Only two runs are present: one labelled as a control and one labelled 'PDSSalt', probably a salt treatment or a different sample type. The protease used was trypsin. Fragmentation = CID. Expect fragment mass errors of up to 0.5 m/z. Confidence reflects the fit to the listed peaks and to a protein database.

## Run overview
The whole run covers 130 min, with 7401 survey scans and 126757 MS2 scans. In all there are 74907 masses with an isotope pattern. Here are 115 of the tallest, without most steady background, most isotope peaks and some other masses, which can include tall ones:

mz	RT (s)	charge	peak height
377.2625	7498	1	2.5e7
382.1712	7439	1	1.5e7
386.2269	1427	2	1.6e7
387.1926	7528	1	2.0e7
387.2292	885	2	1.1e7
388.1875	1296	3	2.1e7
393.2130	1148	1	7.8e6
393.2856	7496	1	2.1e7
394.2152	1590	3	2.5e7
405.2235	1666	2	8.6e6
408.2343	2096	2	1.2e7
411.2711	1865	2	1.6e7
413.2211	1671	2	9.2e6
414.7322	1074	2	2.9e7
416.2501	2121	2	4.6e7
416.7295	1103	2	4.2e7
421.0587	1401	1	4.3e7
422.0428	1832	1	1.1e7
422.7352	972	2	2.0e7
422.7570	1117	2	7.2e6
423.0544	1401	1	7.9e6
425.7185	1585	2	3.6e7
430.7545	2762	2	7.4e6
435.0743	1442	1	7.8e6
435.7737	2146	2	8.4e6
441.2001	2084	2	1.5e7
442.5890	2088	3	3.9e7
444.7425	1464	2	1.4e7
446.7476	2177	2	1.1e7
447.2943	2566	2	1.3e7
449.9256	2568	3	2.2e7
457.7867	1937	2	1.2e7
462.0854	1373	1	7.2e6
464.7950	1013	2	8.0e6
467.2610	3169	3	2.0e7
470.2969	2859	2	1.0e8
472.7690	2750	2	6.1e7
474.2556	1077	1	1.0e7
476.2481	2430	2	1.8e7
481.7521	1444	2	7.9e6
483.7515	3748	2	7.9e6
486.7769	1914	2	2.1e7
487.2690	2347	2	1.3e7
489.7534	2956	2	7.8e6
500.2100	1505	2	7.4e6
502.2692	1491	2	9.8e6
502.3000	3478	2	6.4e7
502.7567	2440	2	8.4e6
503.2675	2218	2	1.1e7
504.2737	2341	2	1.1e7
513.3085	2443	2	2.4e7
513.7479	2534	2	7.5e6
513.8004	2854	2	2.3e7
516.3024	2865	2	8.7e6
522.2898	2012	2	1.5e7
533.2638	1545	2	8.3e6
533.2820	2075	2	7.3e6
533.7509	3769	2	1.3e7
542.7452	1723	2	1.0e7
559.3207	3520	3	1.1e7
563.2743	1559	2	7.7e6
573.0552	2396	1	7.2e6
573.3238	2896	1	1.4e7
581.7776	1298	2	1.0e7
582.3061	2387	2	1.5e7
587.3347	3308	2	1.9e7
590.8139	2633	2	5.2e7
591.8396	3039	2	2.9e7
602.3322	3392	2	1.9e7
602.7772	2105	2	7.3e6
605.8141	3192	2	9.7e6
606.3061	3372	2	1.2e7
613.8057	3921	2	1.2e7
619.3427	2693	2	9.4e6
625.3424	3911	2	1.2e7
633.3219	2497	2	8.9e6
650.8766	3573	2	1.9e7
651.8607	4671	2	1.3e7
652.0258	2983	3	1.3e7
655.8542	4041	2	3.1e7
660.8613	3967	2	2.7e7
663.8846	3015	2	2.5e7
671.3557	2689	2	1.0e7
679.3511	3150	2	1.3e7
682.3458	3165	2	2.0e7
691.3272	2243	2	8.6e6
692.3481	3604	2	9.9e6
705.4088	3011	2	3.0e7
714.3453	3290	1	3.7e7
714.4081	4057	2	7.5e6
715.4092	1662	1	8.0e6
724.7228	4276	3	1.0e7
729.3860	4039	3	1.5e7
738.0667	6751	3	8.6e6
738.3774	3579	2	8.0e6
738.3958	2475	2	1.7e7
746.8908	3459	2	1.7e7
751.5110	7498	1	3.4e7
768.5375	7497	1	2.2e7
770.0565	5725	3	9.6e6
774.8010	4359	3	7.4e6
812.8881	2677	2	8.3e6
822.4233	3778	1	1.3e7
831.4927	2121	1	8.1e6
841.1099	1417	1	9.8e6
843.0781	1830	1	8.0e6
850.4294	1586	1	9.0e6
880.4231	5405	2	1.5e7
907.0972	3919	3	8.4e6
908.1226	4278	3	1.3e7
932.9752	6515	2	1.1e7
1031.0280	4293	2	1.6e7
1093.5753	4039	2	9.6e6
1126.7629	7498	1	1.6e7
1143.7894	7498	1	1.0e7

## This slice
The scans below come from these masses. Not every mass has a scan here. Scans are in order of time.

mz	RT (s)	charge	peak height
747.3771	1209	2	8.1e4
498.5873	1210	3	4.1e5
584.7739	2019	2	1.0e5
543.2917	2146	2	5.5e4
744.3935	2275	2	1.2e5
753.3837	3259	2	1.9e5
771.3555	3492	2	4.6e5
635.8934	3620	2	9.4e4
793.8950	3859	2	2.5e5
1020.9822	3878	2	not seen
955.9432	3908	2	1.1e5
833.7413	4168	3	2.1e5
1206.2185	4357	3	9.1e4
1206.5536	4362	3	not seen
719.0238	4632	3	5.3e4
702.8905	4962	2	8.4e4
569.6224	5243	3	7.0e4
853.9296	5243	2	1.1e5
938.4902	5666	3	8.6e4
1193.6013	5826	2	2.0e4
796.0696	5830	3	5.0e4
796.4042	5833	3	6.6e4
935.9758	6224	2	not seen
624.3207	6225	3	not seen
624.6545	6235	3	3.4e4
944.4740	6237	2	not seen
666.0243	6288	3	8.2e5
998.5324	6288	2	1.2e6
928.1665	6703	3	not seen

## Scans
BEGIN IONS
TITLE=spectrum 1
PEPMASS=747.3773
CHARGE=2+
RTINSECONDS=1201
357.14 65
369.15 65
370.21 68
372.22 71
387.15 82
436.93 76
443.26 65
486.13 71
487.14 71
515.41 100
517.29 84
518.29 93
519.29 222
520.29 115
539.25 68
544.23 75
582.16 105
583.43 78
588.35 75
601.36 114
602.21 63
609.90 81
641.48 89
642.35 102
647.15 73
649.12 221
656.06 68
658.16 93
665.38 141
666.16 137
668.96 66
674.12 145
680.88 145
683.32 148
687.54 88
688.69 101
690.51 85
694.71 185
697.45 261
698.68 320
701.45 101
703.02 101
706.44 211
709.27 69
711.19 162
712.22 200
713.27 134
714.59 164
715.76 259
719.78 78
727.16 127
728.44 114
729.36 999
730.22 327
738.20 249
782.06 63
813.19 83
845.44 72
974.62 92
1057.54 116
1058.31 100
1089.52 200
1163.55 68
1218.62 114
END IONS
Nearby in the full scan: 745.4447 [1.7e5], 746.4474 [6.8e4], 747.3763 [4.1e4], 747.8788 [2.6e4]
Rank 1: FKEDEEKEQLAK
ID confidence: fairly high
Assignments: 738.20 is prec-H2O++, 649.12 is b5+, 1089.52 is y9+, 1218.62 is y10+, 974.62 is y8+, 387.15 is b3-H2O+, 609.90 is y10++, 588.35 is y5+, 845.44 is y7+, 1163.55 is b9+

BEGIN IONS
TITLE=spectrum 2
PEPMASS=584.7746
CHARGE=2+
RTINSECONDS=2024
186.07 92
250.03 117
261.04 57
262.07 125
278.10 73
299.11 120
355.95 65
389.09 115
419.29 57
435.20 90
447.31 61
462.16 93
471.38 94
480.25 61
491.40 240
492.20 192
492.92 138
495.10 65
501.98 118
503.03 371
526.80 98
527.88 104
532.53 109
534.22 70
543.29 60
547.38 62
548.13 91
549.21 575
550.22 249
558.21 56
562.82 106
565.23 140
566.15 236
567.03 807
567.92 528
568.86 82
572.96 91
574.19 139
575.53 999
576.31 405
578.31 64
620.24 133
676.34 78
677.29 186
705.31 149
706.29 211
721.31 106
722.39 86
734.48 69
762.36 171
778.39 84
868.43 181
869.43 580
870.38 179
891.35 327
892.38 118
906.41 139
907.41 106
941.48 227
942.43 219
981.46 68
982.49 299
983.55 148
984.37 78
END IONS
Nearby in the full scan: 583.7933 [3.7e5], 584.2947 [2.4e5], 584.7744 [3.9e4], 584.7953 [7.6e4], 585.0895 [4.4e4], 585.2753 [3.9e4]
Rank 1: no confident match

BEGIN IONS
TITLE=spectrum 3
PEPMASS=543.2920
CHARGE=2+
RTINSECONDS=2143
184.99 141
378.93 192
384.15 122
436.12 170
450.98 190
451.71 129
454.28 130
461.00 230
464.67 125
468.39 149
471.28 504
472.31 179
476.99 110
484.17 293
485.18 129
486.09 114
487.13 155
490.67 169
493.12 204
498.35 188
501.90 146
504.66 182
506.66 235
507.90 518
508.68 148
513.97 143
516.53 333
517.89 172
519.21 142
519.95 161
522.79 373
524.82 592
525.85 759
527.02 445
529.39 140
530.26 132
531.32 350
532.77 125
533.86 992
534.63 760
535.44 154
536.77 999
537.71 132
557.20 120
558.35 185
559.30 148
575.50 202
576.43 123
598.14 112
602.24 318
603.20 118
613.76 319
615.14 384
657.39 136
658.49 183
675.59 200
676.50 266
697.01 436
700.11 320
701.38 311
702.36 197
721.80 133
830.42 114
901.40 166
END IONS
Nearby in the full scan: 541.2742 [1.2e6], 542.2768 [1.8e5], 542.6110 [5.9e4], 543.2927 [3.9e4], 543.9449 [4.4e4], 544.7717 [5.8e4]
Rank 1: AIAEVMPQAR
ID confidence: high
Assignments: 533.86 is prec-H2O++, 507.90 is y9++, 471.28 is y4+, 615.14 is b6+, 602.24 is y5+, 701.38 is y6+, 484.17 is b5+, 472.31 is y4+ isotope, 901.40 is y8+, 184.99 is b2+, 485.18 is b5+ isotope, 603.20 is y5+ isotope, 830.42 is y7+

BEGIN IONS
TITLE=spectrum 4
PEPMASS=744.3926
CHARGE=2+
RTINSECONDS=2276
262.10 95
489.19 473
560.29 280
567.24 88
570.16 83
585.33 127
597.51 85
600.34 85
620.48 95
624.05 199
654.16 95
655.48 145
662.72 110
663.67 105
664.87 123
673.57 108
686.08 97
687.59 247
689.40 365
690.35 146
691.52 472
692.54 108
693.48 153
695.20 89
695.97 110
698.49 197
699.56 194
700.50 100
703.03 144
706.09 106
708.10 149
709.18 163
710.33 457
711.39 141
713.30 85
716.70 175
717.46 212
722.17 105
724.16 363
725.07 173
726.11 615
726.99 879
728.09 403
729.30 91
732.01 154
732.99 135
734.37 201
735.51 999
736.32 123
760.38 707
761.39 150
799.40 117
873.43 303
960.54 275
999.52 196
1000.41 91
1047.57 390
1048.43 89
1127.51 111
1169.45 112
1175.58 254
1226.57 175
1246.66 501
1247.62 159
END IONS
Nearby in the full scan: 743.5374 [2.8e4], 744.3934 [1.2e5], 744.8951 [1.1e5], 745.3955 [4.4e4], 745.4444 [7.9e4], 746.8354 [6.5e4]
Rank 1: LQAQSSLAEAGAVSR
ID confidence: high
Assignments: 735.51 is prec-H2O++, 760.38 is y8+, 1246.66 is y13+, 489.19 is y5+, 710.33 is b7-H2O+, 1047.57 is y11+, 689.40 is y7+, 873.43 is y9+, 560.29 is y6+, 960.54 is y10+, 1175.58 is y12+, 624.05 is y13++, 999.52 is b10+, 1226.57 is b13+, 1247.62 is y13+ isotope, 761.39 is y8+ isotope, 690.35 is y7+ isotope, 799.40 is b8+, 1127.51 is b12+, 262.10 is y2+, 1000.41 is b10+ isotope, 1048.43 is y11+ isotope

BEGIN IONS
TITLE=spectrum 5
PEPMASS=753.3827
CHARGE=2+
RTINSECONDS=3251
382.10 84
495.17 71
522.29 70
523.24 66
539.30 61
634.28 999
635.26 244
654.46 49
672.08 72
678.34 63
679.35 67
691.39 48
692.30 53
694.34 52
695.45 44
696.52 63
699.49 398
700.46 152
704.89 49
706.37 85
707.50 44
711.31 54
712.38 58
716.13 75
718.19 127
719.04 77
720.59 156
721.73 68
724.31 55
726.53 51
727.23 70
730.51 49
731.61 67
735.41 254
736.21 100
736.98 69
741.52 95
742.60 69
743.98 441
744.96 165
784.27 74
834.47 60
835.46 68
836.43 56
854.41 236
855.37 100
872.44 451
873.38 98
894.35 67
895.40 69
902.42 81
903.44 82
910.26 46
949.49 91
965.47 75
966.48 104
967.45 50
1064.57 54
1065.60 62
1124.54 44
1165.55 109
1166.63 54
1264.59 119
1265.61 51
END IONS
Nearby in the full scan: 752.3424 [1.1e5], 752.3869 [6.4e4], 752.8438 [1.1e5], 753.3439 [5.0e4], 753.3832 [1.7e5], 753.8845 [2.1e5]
Rank 1: LQVSEDSIPSFQR
ID confidence: high
Assignments: 634.28 is y5+, 872.44 is b8+, 743.98 is prec-H2O++, 635.26 is y5+ isotope, 854.41 is b8-H2O+, 1264.59 is y11+, 1165.55 is y10+, 873.38 is b8+ isotope, 949.49 is y8+, 539.30 is b5-H2O+, 834.47 is y7+, 1166.63 is y10+ isotope, 1265.61 is y11+ isotope

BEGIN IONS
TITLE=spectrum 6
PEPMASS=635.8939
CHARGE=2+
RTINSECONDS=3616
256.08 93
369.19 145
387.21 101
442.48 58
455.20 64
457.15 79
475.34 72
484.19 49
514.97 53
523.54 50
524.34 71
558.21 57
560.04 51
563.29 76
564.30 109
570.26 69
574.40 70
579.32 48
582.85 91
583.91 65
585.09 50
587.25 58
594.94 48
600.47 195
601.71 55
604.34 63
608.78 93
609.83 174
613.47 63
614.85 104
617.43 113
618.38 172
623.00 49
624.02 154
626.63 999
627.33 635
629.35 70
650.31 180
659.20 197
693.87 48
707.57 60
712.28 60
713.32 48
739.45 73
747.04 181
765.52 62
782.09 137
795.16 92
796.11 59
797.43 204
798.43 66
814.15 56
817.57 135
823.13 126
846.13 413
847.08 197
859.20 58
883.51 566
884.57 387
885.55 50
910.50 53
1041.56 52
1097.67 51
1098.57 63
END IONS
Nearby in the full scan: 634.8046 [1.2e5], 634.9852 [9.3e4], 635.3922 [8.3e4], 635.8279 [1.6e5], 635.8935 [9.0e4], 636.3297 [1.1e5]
Rank 1: TATIPVLVSQLK selected as M+1
ID confidence: high
Assignments: 626.63 is prec-H2O++, 627.33 is prec-NH3++, 883.51 is y8+, 884.57 is y8+ isotope, 369.19 is b4-H2O+, 387.21 is b4+, 256.08 is b3-H2O+, 457.15 is y4-H2O+, 475.34 is y4+, 574.40 is y5+, 1097.67 is y10+, 484.19 is b5+

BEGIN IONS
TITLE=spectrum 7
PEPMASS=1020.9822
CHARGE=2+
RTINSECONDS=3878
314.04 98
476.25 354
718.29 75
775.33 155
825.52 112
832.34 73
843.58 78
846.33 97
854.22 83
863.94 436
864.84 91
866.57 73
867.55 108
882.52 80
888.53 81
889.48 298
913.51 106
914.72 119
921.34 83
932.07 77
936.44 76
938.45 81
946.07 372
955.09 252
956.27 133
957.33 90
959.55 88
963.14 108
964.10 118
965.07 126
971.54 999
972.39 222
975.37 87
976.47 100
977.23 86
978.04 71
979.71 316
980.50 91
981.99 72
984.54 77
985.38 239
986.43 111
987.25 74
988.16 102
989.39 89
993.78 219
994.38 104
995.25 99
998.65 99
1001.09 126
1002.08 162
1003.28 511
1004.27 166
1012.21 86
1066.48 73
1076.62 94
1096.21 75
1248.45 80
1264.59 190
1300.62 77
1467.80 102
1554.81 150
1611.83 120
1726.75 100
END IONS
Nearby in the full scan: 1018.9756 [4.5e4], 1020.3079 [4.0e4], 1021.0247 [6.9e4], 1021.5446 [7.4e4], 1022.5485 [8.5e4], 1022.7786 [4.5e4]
Rank 1: DLYQSAVGMTSLGSGNTPSR
ID confidence: medium
Assignments: 1264.59 is y13+, 775.33 is y8+, 825.52 is y17++, 1467.80 is b15+, 1076.62 is y11+, 975.37 is y10+, 1012.21 is prec-H2O++, 888.53 is y9+, 1248.45 is b12-H2O+, 718.29 is y7+, 1066.48 is b10+

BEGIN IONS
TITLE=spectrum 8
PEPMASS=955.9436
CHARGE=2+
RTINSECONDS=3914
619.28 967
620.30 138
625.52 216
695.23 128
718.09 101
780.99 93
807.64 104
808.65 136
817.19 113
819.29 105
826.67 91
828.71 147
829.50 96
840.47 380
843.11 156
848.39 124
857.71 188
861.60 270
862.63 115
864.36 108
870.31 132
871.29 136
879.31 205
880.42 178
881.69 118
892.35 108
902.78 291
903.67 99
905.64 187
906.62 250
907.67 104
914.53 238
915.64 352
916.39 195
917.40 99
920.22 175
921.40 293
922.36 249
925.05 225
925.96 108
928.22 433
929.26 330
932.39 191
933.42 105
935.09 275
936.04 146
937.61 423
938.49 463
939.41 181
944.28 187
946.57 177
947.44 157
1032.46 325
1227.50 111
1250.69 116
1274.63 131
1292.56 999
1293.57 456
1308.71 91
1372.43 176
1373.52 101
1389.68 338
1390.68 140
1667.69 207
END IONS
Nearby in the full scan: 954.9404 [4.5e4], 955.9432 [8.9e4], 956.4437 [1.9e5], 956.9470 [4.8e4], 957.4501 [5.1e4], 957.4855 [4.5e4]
Rank 1: DYGGEPFIGGEAVPYDPK
ID confidence: high
Assignments: 1292.56 is y12+ or b13+, 619.28 is y5+, 1389.68 is y13+, 1032.46 is y10+, 1667.69 is b16+, 879.31 is b8+, 1390.68 is y13+ isotope, 620.30 is y5+ isotope, 1274.63 is y12-H2O+ or b13-H2O+

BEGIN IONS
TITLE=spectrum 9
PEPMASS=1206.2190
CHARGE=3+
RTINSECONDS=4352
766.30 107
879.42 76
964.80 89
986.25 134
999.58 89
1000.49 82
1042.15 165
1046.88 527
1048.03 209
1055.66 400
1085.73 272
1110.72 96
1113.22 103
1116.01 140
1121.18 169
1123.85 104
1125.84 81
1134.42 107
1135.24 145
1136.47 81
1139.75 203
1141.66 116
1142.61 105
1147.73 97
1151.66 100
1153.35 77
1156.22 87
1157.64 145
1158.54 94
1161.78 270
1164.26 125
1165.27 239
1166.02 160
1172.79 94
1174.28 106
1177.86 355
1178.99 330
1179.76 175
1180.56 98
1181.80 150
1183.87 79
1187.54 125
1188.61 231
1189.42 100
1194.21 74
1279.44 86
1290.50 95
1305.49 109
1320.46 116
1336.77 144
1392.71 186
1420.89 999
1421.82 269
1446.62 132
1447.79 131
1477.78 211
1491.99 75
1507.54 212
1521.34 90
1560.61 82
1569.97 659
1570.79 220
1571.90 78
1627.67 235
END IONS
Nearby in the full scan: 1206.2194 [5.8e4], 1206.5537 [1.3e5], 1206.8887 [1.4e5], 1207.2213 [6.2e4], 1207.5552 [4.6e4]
Rank 1: EAYDPSNPANFGLIQHQQVDSPDDVIDNAGFDK
ID confidence: high
Assignments: 1420.89 is y26++, 1569.97 is y29++, 1046.88 is y29+++ or b19-H2O++, 1055.66 is b19++, 1177.86 is y21++, 1507.54 is y14+, 1477.78 is y27++, 1139.75 is y31+++, 1392.71 is y13+, 1121.18 is y20++, 1336.77 is y24++, 1320.46 is b24++, 1305.49 is y12+, 766.30 is y7+, 1113.22 is b20++, 1147.73 is b21-H2O++, 1521.34 is y28++, 879.42 is y8+

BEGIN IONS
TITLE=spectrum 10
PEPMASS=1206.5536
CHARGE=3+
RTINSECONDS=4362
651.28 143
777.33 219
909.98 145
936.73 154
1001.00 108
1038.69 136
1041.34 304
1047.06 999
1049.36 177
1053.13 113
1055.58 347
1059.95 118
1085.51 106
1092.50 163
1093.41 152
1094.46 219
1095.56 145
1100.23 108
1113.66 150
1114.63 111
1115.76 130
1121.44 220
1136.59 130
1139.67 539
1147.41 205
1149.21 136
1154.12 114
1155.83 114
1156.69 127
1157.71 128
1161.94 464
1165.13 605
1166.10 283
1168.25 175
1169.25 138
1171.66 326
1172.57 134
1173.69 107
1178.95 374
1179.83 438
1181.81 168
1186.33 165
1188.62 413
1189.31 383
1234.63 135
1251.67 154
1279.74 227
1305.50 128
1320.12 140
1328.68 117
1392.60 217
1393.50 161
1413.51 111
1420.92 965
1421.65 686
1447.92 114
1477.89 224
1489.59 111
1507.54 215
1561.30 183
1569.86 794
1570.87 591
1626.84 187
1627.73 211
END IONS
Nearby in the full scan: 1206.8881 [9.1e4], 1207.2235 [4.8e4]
Rank 1: EAYDPSNPANFGLIQHQQVDSPDDVIDNAGFDK selected as M+1
ID confidence: fairly high
Assignments: 1420.92 is y26++, 1569.86 is y29++, 1139.67 is y31+++, 1055.58 is b19++, 1279.74 is y23++, 1477.89 is y27++, 1121.44 is y20++, 777.33 is b7+, 1392.60 is y13+, 1507.54 is y14+, 1627.73 is y30++, 1393.50 is y13+ isotope, 651.28 is y6+, 1320.12 is b24++, 1305.50 is y12+, 1156.69 is b21++, 1489.59 is b14+ or y14-H2O+

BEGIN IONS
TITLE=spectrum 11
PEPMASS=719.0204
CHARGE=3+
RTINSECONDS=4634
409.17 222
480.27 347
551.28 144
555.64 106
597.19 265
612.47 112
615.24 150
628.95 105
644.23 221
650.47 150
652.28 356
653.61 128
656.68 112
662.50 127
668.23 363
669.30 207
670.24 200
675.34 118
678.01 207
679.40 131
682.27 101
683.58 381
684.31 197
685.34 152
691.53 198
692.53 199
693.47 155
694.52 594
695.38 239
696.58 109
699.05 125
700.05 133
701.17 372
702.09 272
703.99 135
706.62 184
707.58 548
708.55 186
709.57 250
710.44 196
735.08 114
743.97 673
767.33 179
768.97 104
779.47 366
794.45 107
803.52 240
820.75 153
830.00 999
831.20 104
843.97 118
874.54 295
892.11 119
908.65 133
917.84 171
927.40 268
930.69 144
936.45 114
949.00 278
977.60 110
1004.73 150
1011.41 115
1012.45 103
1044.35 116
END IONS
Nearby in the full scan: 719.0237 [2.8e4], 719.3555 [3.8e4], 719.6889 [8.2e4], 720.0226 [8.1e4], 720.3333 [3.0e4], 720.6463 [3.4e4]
Rank 1: VIDNVQADGVVNYVAGDMFK selected as M+1
ID confidence: fairly high
Assignments: 743.97 is b14++, 694.52 is b13++, 707.58 is y13++, 779.47 is b15++, 668.23 is y6+, 652.28 is b6-NH3+, 597.19 is y5+, 767.33 is y7+, 1004.73 is b19++, 650.47 is y12++, 1044.35 is y9+, 1011.41 is b10+, 555.64 is b11++

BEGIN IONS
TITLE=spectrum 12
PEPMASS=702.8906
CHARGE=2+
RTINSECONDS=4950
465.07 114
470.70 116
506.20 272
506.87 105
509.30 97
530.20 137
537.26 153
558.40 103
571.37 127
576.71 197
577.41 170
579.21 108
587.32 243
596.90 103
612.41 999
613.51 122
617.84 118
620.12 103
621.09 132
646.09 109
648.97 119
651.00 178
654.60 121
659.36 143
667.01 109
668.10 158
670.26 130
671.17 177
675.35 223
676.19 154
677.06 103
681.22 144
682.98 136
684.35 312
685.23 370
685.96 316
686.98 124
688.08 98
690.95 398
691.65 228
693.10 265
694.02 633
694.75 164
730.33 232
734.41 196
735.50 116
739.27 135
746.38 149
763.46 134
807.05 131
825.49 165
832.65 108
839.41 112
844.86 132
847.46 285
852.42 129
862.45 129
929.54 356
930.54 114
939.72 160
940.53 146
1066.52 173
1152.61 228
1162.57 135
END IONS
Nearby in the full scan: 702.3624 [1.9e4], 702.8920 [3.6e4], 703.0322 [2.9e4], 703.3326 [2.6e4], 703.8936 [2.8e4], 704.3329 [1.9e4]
Rank 1: LEDSIIFGLLER
ID confidence: fairly high
Assignments: 694.02 is prec-H2O++, 847.46 is y7+, 587.32 is y5+, 734.41 is y6+, 530.20 is y4+ or a5+, 1162.57 is y10+, 735.50 is y6+ isotope, 558.40 is b5+

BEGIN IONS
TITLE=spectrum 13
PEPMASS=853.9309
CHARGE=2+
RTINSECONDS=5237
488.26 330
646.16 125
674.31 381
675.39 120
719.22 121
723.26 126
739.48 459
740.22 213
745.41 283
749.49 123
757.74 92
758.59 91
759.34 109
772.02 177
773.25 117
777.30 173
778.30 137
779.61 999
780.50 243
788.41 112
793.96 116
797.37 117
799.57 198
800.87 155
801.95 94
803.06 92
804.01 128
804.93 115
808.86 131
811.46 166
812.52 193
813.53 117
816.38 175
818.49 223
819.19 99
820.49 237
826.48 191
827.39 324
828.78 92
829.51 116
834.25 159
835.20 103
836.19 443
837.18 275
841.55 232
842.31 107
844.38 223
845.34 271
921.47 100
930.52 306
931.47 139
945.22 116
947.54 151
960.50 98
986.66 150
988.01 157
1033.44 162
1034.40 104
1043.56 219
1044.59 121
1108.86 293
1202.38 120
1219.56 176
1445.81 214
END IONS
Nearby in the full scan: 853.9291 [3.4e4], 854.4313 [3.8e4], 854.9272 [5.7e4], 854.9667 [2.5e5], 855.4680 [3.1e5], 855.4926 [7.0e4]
Rank 1: TC[Carbamidomethyl]SSDLLNAAWSILR
ID confidence: high
Assignments: 674.31 is y5+, 488.26 is y4+, 930.52 is y8+, 745.41 is y6+, 1043.56 is y9+, 1445.81 is y13+, 1219.56 is b11+, 816.38 is y7+, 777.30 is b7+, 1033.44 is b10+, 931.47 is y8+ isotope, 646.16 is b6-H2O+, 1044.59 is y9+ isotope, 675.39 is y5+ isotope, 759.34 is b7-H2O+, 1034.40 is b10+ isotope

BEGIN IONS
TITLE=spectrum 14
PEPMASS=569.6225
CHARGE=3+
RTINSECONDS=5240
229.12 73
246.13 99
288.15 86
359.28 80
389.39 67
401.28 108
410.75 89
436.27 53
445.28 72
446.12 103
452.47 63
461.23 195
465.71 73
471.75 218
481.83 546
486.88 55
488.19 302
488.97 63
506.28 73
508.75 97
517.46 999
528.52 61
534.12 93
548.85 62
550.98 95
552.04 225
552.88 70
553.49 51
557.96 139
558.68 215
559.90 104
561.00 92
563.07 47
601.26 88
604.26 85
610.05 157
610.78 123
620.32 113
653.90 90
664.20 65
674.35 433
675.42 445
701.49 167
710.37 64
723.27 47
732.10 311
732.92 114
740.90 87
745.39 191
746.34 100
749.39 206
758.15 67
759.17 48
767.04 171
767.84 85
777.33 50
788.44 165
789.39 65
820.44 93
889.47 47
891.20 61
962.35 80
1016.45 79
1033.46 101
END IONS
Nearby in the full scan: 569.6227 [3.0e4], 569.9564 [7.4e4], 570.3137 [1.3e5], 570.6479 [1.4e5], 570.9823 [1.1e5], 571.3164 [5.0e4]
The same neutral mass as scan 13, at another charge and at about the same time. The peaks in common include scan 13's b7+, b10+, y4+, y5+ and y6+.
Rank 1: TC[Carbamidomethyl]SSDLLNAAWSILR
ID confidence: high
Assignments: 517.46 is b10++, 481.83 is b9++, 674.35 is y5+, 488.19 is y4+, 745.39 is y6+, 767.04 is b14++, 701.49 is b13-H2O++, 401.28 is y3+, 446.12 is b8++, 1033.46 is b10+, 746.34 is y6+ isotope, 653.90 is b12++, 601.26 is b11-H2O++, 288.15 is y2+, 962.35 is b9+, 465.71 is y8++, 389.39 is b7++, 664.20 is b6+, 710.37 is b13++, 891.20 is b8+, 777.33 is b7+, 723.27 is y13++

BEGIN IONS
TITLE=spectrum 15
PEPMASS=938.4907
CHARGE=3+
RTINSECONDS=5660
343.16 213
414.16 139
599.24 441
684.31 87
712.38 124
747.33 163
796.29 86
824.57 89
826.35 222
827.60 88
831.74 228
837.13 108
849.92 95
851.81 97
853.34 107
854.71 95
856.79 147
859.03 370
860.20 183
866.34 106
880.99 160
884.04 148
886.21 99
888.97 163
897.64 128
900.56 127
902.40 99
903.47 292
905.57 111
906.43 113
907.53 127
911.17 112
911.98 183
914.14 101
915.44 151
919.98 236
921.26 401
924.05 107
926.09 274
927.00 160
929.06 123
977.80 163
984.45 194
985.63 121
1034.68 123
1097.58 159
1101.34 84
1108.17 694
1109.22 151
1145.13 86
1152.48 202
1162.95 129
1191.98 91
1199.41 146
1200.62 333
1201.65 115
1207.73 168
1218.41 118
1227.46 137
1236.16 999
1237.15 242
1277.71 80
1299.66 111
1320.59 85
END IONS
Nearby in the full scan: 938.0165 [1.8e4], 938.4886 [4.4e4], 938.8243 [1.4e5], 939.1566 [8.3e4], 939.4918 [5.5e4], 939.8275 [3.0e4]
Rank 1: ANVDPSLVQEVFFGNVLSANLGQAPAR
ID confidence: high
Assignments: 1236.16 is b24++, 1108.17 is b21++, 599.24 is y6+, 859.03 is b16++, 1200.62 is b23++, 826.35 is y8+, 343.16 is y3+, 1152.48 is b11+, 984.45 is y10+, 1207.73 is y23++, 880.99 is y17++, 1097.58 is y11+, 915.44 is b17++, 414.16 is y4+, 712.38 is y7+, 985.63 is y10+ isotope, 906.43 is b9-H2O+ or b17-H2O++, 1299.66 is b12+, 849.92 is b16-H2O++, 684.31 is y14++, 796.29 is b8+, 1320.59 is b26++

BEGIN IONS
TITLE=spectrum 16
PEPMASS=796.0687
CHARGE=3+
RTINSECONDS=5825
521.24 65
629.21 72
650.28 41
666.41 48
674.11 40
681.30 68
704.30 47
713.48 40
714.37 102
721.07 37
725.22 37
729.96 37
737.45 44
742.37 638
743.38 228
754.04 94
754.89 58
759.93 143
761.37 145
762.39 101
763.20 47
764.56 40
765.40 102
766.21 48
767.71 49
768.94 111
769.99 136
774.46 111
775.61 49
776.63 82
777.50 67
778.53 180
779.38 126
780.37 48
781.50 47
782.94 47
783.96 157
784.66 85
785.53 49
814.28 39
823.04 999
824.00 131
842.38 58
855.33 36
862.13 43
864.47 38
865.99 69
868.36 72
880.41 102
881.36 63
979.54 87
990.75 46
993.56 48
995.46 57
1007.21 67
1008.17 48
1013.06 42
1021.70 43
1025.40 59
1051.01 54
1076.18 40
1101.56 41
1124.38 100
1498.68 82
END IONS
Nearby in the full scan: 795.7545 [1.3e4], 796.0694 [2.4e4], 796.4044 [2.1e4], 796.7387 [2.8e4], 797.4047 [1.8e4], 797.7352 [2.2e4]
Rank 1: WVDEVIPDAPWVVTEEFLNK
ID confidence: high
Assignments: 823.04 is y14++, 742.37 is b6+, 743.38 is b6+ isotope, 761.37 is y6-H2O+, 779.38 is y6+, 774.46 is y13++, 714.37 is a6+, 880.41 is y7+, 765.40 is y13-H2O++, 754.04 is b13++, 979.54 is y8+, 629.21 is b5+, 681.30 is y11++, 521.24 is y4+, 881.36 is y7+ isotope, 1025.40 is b9+, 1051.01 is y18++, 780.37 is y6+ isotope, 993.56 is y17++, 704.30 is b12++, 650.28 is y5+

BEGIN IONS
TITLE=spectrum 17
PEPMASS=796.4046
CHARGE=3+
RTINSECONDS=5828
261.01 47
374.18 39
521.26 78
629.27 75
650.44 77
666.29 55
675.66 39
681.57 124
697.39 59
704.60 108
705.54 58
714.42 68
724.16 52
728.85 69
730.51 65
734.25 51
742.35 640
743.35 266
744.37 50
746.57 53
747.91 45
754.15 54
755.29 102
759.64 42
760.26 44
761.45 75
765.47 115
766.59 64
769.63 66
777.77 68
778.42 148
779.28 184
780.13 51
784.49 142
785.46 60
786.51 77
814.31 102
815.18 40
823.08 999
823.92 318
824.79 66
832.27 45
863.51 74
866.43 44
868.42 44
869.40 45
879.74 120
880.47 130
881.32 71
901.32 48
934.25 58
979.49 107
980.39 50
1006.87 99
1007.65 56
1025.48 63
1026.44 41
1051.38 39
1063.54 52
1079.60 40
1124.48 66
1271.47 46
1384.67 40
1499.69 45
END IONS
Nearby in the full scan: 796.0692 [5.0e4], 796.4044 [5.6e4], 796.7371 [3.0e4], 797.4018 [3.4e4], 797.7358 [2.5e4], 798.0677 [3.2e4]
Rank 1: WVDEVIPDAPWVVTEEFLNK selected as M+1
ID confidence: high
Assignments: 823.08 is y14++, 742.35 is b6+, 743.35 is b6+ isotope, 779.28 is y6+, 880.47 is y7+, 681.57 is y11++, 879.74 is y15++, 765.47 is y13-H2O++, 704.60 is b12++, 979.49 is y8+, 814.31 is y14-NH3++ or y14-H2O++, 1006.87 is b17++, 521.26 is y4+, 650.44 is y5+, 629.27 is b5+, 761.45 is y6-H2O+, 881.32 is y7+ isotope, 1025.48 is b9+, 1063.54 is b18++, 780.13 is y6+ isotope, 980.39 is y8+ isotope, 1026.44 is b9+ isotope, 374.18 is y3+

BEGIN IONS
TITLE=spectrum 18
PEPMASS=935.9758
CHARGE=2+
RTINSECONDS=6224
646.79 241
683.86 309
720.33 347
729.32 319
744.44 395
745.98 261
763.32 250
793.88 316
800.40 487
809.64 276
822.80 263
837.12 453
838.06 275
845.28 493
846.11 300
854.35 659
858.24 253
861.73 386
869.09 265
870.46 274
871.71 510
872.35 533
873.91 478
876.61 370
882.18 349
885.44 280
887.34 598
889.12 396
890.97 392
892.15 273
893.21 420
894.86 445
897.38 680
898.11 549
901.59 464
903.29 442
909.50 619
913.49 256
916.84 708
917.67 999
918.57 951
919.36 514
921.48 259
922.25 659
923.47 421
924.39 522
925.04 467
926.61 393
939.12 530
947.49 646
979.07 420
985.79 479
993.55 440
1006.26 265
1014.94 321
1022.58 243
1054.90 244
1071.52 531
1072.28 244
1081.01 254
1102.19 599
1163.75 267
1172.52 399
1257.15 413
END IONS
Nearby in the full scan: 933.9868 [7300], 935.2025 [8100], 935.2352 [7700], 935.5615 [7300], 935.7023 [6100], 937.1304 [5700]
Rank 1: DLLDILMDAAADPAAEVK
ID confidence: fairly high
Assignments: 1071.52 is b10+, 800.40 is y8+, 729.32 is y7+

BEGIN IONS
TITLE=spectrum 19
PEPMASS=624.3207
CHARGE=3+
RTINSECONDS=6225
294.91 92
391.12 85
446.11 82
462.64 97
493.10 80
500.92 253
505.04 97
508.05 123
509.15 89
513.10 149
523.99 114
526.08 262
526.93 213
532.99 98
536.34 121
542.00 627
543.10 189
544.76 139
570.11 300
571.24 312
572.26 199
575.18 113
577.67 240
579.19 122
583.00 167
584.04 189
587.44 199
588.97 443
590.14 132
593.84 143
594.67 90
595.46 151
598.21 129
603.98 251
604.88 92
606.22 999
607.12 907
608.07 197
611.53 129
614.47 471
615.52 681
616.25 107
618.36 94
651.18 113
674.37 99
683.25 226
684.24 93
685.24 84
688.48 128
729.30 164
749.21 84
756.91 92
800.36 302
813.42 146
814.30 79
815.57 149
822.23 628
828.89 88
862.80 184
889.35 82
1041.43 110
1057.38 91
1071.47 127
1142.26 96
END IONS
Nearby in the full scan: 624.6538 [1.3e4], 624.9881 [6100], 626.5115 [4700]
The same neutral mass as scan 18, at another charge and at about the same time. Recurring here: that scan's b10+, y7+ and y8+.
Rank 1: DLLDILMDAAADPAAEVK
ID confidence: fairly high
Assignments: 822.23 is y16++, 614.47 is y6+, 800.36 is y8+, 570.11 is b5+, 500.92 is b9++, 683.25 is b6+, 862.80 is b17++, 729.30 is y7+, 1071.47 is b10+, 536.34 is b10++, 651.18 is y13++, 618.36 is prec-H2O+++, 684.24 is b6+ isotope, 1057.38 is y11+, 446.11 is y4+

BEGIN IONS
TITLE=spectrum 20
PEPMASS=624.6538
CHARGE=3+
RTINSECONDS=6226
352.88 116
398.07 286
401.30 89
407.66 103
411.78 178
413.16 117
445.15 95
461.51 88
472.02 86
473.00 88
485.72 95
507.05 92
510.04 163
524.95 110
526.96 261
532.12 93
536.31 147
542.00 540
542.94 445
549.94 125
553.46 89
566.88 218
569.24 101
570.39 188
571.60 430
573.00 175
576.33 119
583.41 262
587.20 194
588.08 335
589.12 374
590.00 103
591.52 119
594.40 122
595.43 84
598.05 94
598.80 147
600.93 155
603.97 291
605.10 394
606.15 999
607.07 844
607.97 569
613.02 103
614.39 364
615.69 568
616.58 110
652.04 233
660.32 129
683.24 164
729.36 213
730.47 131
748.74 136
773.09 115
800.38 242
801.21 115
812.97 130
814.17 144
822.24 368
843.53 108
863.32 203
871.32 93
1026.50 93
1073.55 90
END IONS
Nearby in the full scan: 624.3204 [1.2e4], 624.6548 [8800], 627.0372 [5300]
Rank 1: DLLDILMDAAADPAAEVK selected as M+1
ID confidence: fairly high
Assignments: 571.60 is b11++, 822.24 is y16++, 614.39 is y6+, 800.38 is y8+, 729.36 is y7+, 570.39 is b5+, 536.31 is b10++, 730.47 is y7+ isotope, 801.21 is y8+ isotope, 871.32 is y9+, 472.02 is y10++

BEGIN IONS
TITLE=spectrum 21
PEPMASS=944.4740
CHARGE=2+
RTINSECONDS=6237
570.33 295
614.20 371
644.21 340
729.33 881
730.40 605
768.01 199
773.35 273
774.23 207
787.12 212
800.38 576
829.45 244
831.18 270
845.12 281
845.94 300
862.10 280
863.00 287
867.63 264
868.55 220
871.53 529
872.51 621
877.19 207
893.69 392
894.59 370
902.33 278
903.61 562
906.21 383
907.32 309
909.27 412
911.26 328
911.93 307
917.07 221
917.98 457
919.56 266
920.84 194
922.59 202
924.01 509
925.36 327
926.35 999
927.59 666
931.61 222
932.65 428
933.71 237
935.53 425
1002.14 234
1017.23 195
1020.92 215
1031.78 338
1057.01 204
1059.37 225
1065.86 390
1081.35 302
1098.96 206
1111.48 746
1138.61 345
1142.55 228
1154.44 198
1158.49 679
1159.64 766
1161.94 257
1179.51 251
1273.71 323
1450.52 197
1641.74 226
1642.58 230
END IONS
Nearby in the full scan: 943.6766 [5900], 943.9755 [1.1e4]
Rank 1: DLLDILM[Oxidation]DAAADPAAEVK selected as M+1
ID confidence: fairly high
Assignments: 729.33 is y7+, 1158.49 is b11+, 800.38 is y8+, 871.53 is y9+, 614.20 is y6+, 570.33 is b5+, 773.35 is y15++, 1642.58 is b16+ isotope, 1641.74 is b16+

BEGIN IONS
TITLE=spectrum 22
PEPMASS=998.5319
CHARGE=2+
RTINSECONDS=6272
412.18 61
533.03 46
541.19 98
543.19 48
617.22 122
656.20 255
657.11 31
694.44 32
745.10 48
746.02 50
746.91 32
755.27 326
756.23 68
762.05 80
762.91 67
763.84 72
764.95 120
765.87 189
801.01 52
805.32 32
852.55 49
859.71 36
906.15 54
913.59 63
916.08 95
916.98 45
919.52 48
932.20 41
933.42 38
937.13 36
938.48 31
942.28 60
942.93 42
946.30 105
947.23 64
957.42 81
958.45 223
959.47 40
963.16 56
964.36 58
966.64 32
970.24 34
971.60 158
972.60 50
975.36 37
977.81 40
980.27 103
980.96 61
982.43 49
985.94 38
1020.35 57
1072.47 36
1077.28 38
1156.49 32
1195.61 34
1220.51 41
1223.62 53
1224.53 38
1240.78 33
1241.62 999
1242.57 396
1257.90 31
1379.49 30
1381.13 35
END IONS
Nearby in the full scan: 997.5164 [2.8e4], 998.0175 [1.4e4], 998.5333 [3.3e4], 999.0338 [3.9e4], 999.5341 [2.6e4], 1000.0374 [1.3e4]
Rank 1: [Acetyl]-AANLEDVPSVDLITEVLR
ID confidence: high
Assignments: 1241.62 is y11+, 1242.57 is y11+ isotope, 755.27 is b7+, 656.20 is b6+, 958.45 is y8+, 617.22 is y5+, 541.19 is b5+, 756.23 is b7+ isotope, 412.18 is b4+, 1020.35 is b10-H2O+, 1223.62 is y11-H2O+, 959.47 is y8+ isotope, 657.11 is b6+ isotope

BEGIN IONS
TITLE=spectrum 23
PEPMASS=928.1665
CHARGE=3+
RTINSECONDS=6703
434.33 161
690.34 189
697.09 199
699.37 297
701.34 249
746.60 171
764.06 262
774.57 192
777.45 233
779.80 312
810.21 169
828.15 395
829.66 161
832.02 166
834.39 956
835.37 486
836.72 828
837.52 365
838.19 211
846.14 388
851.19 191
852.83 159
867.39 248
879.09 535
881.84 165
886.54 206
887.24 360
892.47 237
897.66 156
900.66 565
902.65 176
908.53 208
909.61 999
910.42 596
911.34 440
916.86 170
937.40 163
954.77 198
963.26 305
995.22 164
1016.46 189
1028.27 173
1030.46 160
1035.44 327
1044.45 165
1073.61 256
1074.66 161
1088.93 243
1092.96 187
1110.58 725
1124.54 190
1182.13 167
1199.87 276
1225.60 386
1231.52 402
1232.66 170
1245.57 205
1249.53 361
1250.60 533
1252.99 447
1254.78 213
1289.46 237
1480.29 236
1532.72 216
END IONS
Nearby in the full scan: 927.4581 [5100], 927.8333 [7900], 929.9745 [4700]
Rank 1: YIGSDVTSLVTLPVIIFEPMSMLQK selected as M+1
ID confidence: fairly high
Assignments: 834.39 is y7+, 836.72 is b16++, 1110.58 is y9+, 835.37 is y7+ isotope, 1252.99 is y23++, 1249.53 is b12+, 1035.44 is b10+, 779.80 is b15++, 963.26 is y8+, 1088.93 is b20++, 1532.72 is y13+

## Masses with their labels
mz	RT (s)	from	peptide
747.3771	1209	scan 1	FKEDEEKEQLAK
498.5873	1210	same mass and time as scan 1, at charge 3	FKEDEEKEQLAK
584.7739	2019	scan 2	unassigned
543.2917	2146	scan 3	AIAEVMPQAR
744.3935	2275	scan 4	LQAQSSLAEAGAVSR
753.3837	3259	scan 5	LQVSEDSIPSFQR
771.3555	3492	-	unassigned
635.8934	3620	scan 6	TATIPVLVSQLK selected as M+1
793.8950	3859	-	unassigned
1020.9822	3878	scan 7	DLYQSAVGMTSLGSGNTPSR (uncertain)
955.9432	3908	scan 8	DYGGEPFIGGEAVPYDPK
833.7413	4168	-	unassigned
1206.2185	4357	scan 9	EAYDPSNPANFGLIQHQQVDSPDDVIDNAGFDK
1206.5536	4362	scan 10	EAYDPSNPANFGLIQHQQVDSPDDVIDNAGFDK selected as M+1
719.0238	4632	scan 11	VIDNVQADGVVNYVAGDMFK selected as M+1
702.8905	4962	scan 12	LEDSIIFGLLER
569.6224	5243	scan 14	TC[Carbamidomethyl]SSDLLNAAWSILR
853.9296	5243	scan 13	TC[Carbamidomethyl]SSDLLNAAWSILR
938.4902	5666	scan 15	ANVDPSLVQEVFFGNVLSANLGQAPAR
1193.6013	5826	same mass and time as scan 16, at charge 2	WVDEVIPDAPWVVTEEFLNK
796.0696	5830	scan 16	WVDEVIPDAPWVVTEEFLNK
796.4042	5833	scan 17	WVDEVIPDAPWVVTEEFLNK selected as M+1
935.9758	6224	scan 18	DLLDILMDAAADPAAEVK
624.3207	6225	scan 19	DLLDILMDAAADPAAEVK
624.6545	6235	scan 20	DLLDILMDAAADPAAEVK selected as M+1
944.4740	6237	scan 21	DLLDILM[Oxidation]DAAADPAAEVK selected as M+1
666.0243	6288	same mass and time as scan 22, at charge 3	[Acetyl]-AANLEDVPSVDLITEVLR
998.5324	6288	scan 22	[Acetyl]-AANLEDVPSVDLITEVLR
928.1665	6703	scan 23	YIGSDVTSLVTLPVIIFEPMSMLQK selected as M+1